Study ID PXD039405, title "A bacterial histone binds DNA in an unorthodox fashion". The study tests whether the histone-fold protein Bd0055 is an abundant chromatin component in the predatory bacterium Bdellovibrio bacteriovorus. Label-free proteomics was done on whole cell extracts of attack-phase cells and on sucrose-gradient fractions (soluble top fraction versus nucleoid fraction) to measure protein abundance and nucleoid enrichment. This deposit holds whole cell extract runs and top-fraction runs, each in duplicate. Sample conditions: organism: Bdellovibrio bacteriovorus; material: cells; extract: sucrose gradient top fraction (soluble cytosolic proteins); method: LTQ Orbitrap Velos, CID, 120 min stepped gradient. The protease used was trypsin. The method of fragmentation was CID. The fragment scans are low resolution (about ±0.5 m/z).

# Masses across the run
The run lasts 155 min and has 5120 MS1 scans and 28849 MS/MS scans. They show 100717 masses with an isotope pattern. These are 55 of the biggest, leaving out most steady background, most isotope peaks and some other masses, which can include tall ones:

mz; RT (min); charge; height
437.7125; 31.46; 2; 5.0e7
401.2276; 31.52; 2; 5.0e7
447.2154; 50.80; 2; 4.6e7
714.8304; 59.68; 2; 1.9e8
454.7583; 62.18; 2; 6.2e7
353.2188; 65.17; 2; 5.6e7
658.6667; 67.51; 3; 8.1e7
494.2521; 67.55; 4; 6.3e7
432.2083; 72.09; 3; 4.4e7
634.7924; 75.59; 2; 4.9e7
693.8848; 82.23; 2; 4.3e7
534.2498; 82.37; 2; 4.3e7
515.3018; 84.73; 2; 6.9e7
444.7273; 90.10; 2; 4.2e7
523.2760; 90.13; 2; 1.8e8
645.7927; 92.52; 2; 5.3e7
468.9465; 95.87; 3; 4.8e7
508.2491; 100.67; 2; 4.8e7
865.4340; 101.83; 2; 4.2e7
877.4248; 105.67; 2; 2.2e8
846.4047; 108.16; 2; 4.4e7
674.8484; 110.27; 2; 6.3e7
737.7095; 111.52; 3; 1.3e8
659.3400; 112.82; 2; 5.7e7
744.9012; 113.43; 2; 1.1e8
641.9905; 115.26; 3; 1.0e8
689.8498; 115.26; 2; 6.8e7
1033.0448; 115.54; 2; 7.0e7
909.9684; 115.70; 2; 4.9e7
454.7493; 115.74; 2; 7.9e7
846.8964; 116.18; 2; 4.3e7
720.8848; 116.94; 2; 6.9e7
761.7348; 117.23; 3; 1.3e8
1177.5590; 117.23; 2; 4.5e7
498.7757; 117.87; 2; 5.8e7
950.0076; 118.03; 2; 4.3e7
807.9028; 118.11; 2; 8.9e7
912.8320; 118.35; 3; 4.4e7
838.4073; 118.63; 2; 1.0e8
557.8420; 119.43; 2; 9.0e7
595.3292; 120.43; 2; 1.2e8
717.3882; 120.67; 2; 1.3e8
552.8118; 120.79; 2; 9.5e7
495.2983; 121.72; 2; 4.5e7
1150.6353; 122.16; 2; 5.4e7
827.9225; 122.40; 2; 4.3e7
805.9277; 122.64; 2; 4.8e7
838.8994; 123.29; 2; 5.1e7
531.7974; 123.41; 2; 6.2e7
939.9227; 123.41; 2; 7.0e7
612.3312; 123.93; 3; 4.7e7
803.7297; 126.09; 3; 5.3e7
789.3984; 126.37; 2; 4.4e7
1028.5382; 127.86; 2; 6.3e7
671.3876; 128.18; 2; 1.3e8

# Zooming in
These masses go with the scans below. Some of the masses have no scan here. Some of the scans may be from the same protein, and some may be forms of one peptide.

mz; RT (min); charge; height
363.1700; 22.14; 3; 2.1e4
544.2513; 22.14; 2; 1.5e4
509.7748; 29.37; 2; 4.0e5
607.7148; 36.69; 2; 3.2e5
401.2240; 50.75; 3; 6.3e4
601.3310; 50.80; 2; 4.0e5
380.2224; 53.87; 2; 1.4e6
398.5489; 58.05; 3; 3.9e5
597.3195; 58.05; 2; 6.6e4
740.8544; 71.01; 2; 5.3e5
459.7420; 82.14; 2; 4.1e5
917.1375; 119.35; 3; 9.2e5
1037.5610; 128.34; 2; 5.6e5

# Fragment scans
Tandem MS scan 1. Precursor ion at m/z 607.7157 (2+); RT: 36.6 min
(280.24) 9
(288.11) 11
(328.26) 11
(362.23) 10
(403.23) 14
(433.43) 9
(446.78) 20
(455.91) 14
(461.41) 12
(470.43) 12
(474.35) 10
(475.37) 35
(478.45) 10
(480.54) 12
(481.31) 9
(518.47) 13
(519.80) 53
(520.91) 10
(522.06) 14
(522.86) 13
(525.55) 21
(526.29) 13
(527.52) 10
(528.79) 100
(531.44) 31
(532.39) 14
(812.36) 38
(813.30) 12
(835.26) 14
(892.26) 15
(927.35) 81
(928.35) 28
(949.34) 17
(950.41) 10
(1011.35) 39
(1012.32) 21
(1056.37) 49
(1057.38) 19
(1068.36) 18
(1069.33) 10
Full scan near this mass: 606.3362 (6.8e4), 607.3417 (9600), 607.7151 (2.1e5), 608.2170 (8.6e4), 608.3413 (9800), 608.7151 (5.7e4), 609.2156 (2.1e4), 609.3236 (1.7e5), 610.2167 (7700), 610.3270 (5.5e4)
First choice: no peptide assigned

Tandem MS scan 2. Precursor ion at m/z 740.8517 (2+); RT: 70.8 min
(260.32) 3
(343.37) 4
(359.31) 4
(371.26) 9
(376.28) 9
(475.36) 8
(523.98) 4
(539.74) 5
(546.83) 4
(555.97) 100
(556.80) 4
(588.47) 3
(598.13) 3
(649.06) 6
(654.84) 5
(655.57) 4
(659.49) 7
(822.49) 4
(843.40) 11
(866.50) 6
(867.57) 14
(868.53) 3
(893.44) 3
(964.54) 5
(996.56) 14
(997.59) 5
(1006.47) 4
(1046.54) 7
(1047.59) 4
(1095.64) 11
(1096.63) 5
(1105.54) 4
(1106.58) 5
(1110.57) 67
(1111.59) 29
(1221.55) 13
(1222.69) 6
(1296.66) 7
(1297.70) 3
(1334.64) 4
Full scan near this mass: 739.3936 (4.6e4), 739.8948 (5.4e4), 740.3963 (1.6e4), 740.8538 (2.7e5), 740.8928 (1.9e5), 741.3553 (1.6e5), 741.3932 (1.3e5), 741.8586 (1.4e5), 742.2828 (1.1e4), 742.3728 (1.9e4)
First choice: LAGEPM[+15.9949]EVYVNDK [99%]
From: Flagellar motor switch protein FliN (fliN, Q6MI47)
Peak labels:
555.97 → y9^2+
1110.57 → y9
1111.59 → y9 M+1
996.56 → y8-NH3
1221.55 → y10-H2O
843.40 → b8
376.28 → y3
371.26 → b4
475.36 → y4
1296.66 → y11
866.50 → y7
649.06 → y11^2+
997.59 → y8-NH3 M+1
1105.54 → b10
359.31 → y3-NH3
1334.64 → b12
546.83 → y9-H2O^2+
343.37 → a4
1006.47 → b9
1297.70 → y11 M+1

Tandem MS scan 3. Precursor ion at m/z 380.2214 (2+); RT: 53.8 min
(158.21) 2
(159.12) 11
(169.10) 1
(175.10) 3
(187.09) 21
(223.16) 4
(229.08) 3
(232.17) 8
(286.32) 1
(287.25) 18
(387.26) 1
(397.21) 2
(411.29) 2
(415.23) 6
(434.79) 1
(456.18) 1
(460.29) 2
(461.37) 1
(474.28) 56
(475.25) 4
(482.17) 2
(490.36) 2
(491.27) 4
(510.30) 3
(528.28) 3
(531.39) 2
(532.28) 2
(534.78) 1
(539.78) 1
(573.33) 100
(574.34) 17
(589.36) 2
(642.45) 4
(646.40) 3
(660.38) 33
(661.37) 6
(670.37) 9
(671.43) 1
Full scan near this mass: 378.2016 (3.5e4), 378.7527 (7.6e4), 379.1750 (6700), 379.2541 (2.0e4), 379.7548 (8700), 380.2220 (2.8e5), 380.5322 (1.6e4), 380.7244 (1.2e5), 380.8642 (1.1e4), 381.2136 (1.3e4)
First choice: VSVELGR [98%]
From: Flagellar motor switch protein FliN (fliN, Q6MI47)
Peak labels:
573.33 → y5
474.28 → y4
660.38 → y6
187.09 → b2
287.25 → y5^2+
574.34 → y5 M+1
159.12 → a2
232.17 → y2
415.23 → b4
661.37 → y6 M+1
642.45 → y6-H2O
475.25 → y4 M+1
528.28 → b5
510.30 → b5-H2O
175.10 → y1

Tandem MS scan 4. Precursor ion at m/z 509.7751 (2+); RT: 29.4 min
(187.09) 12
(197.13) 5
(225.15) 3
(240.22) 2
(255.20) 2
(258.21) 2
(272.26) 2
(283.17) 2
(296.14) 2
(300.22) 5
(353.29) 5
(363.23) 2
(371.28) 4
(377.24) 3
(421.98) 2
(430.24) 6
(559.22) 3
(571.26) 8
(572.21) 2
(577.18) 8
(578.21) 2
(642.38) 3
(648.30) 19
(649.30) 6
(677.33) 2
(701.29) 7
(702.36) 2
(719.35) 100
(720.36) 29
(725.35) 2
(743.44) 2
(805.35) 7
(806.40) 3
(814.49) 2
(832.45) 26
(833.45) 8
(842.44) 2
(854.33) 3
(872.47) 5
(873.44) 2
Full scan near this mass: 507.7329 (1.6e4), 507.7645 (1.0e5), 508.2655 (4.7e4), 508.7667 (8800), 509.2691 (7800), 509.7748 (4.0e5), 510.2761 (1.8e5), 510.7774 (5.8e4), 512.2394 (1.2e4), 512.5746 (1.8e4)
First choice: LADASAITEK [90%]
From: Intein C-terminal splicing domain protein (LMANV2_40007, A0AAQ1NZG1, Leptospira interrogans)
Peak labels:
719.35 → y7
720.36 → y7 M+1
648.30 → y6
430.24 → a5
649.30 → y6 M+1
872.47 → b9
300.22 → b3
353.29 → b4-H2O
371.28 → b4
377.24 → y3
642.38 → b7
258.21 → y2-H2O
743.44 → b8
283.17 → b3-NH3
725.35 → b8-H2O
873.44 → b9 M+1

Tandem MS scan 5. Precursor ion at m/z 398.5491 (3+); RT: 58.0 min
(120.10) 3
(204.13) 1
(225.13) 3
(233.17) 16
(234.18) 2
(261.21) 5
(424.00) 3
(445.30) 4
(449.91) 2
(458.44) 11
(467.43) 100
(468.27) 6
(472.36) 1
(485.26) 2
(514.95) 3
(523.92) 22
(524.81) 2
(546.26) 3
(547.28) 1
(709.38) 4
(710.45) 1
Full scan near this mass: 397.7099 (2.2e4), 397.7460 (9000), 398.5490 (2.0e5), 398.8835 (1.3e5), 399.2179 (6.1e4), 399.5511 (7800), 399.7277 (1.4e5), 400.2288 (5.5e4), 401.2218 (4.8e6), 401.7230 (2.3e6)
First choice: FISHYTAGIGK [99%]
From: Putative transcriptional regulator (Bd3060, Q6MIT8)
Peak labels:
467.43 → y9^2+
523.92 → y10^2+
233.17 → a2
458.44 → y9-H2O^2+
261.21 → b2
445.30 → y5
709.38 → y7
514.95 → y10-H2O^2+
546.26 → y6
424.00 → y8^2+
485.26 → b4
204.13 → y2
547.28 → y6 M+1
710.45 → y7 M+1

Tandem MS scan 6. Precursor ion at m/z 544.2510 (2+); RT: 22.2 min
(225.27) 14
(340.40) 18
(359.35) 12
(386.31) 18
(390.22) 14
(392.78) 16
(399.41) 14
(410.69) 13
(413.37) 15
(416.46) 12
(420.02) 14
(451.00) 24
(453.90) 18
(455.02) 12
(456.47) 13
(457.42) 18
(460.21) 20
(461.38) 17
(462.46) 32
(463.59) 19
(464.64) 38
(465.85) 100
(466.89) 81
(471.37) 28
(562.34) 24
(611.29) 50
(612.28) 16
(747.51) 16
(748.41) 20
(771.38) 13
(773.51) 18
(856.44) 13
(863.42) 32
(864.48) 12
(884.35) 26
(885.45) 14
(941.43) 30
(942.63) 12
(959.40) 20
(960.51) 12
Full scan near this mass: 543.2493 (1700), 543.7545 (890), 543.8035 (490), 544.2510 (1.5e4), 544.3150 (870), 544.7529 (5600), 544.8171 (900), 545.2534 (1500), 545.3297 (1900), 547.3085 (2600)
First choice: SHDRDC[+57.0215]LGK [98%]
From: Putative transcriptional regulator (Bd3060, Q6MIT8)
Peak labels:
611.29 → b5
863.42 → y7
941.43 → b8
471.37 → b8^2+
884.35 → b7
460.21 → y4-NH3
748.41 → y6
386.31 → b6^2+
612.28 → b5 M+1
885.45 → b7 M+1
225.27 → b2
856.44 → a7
771.38 → b6
864.48 → y7 M+1

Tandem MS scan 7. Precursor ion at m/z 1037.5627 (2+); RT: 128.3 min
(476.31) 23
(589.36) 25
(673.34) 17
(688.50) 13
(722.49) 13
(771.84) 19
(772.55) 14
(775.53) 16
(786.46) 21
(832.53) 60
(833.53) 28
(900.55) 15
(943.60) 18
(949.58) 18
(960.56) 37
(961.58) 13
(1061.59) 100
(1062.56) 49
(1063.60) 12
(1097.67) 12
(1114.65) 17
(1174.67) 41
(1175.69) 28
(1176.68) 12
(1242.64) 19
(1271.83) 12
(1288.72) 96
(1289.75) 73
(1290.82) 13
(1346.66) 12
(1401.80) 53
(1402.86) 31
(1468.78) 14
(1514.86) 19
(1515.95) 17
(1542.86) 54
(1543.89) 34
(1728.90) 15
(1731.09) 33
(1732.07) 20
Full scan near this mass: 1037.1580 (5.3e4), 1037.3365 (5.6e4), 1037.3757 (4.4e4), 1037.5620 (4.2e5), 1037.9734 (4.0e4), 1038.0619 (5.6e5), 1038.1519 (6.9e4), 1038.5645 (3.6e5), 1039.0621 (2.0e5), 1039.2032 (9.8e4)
First choice: M[+15.9949]PVSELLNLTQGSVIELSK [99%]
From: Flagellar motor switch protein FliN (fliN, Q6MI47)
Peak labels:
1061.59 → y10
1288.72 → y12
1289.75 → y12 M+1
832.53 → y8
1401.80 → y13
1062.56 → y10 M+1
1174.67 → y11
960.56 → y9
1731.09 → y16
1402.86 → y13 M+1
1175.69 → y11 M+1
833.53 → y8 M+1
589.36 → y5
476.31 → y4
786.46 → b7
1732.07 → y16 M+1
1514.86 → y14
1242.64 → b11
943.60 → y9-NH3
673.34 → b6
1114.65 → b10
1515.95 → y14 M+1
775.53 → y7
900.55 → b8
1468.78 → b14-NH3
961.58 → y9 M+1
688.50 → y6

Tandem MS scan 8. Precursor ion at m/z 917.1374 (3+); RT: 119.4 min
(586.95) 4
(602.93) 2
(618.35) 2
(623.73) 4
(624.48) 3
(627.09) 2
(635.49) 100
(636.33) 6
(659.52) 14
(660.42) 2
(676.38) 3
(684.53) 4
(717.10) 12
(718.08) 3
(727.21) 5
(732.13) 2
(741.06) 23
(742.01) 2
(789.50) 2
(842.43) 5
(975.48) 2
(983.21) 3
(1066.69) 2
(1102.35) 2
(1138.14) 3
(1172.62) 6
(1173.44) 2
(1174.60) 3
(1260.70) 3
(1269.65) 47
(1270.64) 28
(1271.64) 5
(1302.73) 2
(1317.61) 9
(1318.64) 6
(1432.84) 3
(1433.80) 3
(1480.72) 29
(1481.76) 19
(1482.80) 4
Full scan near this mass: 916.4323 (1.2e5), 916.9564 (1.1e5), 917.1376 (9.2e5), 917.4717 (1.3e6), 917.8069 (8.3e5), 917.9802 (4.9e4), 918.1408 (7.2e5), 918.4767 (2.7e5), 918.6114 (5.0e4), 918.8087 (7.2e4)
First choice: FIEEVRTEELAYPPQDTLAAELSK [90%]
From: Putative transcriptional regulator (Bd3060, Q6MIT8)
Peak labels:
635.49 → y12^2+
1269.65 → y12
1480.72 → b12
1270.64 → y12 M+1
741.06 → b12^2+
1481.76 → b12 M+1
659.52 → b11^2+
717.10 → y13^2+
1317.61 → b11
1172.62 → y11
1318.64 → b11 M+1
623.73 → b10^2+
586.95 → y11^2+
1432.84 → y13
1433.80 → y13 M+1
789.50 → b13^2+
1173.44 → y11 M+1

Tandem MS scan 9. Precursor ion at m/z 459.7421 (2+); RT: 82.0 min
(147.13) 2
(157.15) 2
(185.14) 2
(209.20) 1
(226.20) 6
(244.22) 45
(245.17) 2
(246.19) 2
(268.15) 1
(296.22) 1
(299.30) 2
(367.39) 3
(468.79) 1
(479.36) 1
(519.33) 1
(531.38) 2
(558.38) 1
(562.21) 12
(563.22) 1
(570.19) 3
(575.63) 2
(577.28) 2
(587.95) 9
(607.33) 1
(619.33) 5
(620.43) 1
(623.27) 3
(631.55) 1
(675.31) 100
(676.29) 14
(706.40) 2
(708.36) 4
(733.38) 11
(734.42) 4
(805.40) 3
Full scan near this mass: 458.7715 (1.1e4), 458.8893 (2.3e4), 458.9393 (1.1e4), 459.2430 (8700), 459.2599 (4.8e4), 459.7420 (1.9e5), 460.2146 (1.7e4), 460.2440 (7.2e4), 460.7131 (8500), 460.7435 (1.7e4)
First choice: IPMFADPK [98%]
From: Putative transcriptional regulator (Bd3060, Q6MIT8)
Peak labels:
675.31 → b6
244.22 → y2
676.29 → b6 M+1
226.20 → y2-H2O
708.36 → y6
805.40 → y7
147.13 → y1

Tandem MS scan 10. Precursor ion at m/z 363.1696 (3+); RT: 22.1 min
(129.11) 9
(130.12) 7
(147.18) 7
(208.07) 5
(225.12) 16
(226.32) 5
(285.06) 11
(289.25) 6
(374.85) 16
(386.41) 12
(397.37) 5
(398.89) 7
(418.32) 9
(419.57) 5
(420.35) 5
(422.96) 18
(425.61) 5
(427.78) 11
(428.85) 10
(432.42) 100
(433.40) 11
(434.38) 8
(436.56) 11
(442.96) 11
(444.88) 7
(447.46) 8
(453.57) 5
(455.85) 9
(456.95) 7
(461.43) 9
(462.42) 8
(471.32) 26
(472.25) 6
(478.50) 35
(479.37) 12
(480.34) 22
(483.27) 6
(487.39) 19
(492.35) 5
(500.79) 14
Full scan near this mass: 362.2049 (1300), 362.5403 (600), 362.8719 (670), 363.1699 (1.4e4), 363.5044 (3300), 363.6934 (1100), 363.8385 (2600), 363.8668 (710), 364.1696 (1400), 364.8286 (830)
Same neutral mass as scan 6, in a different charge state and at about the same time. Shared peaks include that scan's b2, b6^2+ and b8^2+.
First choice: SHDRDC[+57.0215]LGK [99%]
From: Putative transcriptional regulator (Bd3060, Q6MIT8)
Peak labels:
432.42 → y7^2+
471.32 → b8^2+
225.12 → b2
374.85 → y6^2+
500.79 → y8^2+
386.41 → b6^2+
442.96 → b7^2+
129.11 → y1-H2O
147.18 → y1

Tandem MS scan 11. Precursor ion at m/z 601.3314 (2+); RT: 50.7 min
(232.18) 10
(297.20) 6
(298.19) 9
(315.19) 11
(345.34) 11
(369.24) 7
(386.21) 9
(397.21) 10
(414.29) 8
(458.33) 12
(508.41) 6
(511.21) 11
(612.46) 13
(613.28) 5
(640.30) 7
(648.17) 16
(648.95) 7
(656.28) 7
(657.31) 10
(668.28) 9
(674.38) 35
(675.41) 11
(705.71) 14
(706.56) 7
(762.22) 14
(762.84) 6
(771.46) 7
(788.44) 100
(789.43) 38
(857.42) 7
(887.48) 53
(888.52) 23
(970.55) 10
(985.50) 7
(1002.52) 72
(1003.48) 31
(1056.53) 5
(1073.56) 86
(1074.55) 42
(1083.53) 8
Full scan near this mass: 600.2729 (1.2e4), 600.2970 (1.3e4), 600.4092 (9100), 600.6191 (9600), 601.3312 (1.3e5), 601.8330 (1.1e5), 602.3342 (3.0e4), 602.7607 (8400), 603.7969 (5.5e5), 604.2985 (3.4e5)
First choice: KADVNESLIGR [99%]
From: Putative transcriptional regulator (Bd3060, Q6MIT8)
Peak labels:
788.44 → y7
1073.56 → y10
1002.52 → y9
887.48 → y8
1074.55 → y10 M+1
789.43 → y7 M+1
674.38 → y6
1003.48 → y9 M+1
888.52 → y8 M+1
458.33 → y4
511.21 → b5-NH3
315.19 → b3
675.41 → y6 M+1
345.34 → y3
970.55 → b9
657.31 → b6
397.21 → b4-NH3
232.18 → y2
386.21 → a4
298.19 → b3-NH3
414.29 → b4
656.28 → y6-H2O
857.42 → b8
771.46 → y7-NH3
640.30 → b6-NH3
985.50 → y9-NH3
297.20 → b3-H2O
1056.53 → y10-NH3

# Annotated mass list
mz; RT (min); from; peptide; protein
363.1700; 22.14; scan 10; SHDRDC[+57.0215]LGK; Putative transcriptional regulator (Q6MIT8)
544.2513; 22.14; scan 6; SHDRDC[+57.0215]LGK; Putative transcriptional regulator (Q6MIT8)
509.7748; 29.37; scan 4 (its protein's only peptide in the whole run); LADASAITEK; Intein C-terminal splicing domain protein (A0AAQ1NZG1) (rests on one peptide)
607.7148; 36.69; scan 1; not assigned; -
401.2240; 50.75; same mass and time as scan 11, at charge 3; KADVNESLIGR; Putative transcriptional regulator (Q6MIT8)
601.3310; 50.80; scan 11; KADVNESLIGR; Putative transcriptional regulator (Q6MIT8)
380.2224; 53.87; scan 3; VSVELGR; fliN
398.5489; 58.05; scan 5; FISHYTAGIGK; Putative transcriptional regulator (Q6MIT8)
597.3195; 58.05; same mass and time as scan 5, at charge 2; FISHYTAGIGK; Putative transcriptional regulator (Q6MIT8)
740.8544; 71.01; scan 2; LAGEPM[+15.9949]EVYVNDK; fliN
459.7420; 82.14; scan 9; IPMFADPK; Putative transcriptional regulator (Q6MIT8)
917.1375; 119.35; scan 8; FIEEVRTEELAYPPQDTLAAELSK; Putative transcriptional regulator (Q6MIT8)
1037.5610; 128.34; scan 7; M[+15.9949]PVSELLNLTQGSVIELSK; fliN

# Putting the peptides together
- Scans 2, 3 and 7: 3 peptides of Flagellar motor switch protein FliN (fliN, Q6MI47). These scans cover residues 50-56 and 59-90 of its 122 residues.
- Scans 5, 6, 8, 9, 10 and 11: 5 peptides of Putative transcriptional regulator (Bd3060, Q6MIT8). These scans cover residues 56-66, 82-105, 114-122, 142-149 and 205-215 of its 216 residues.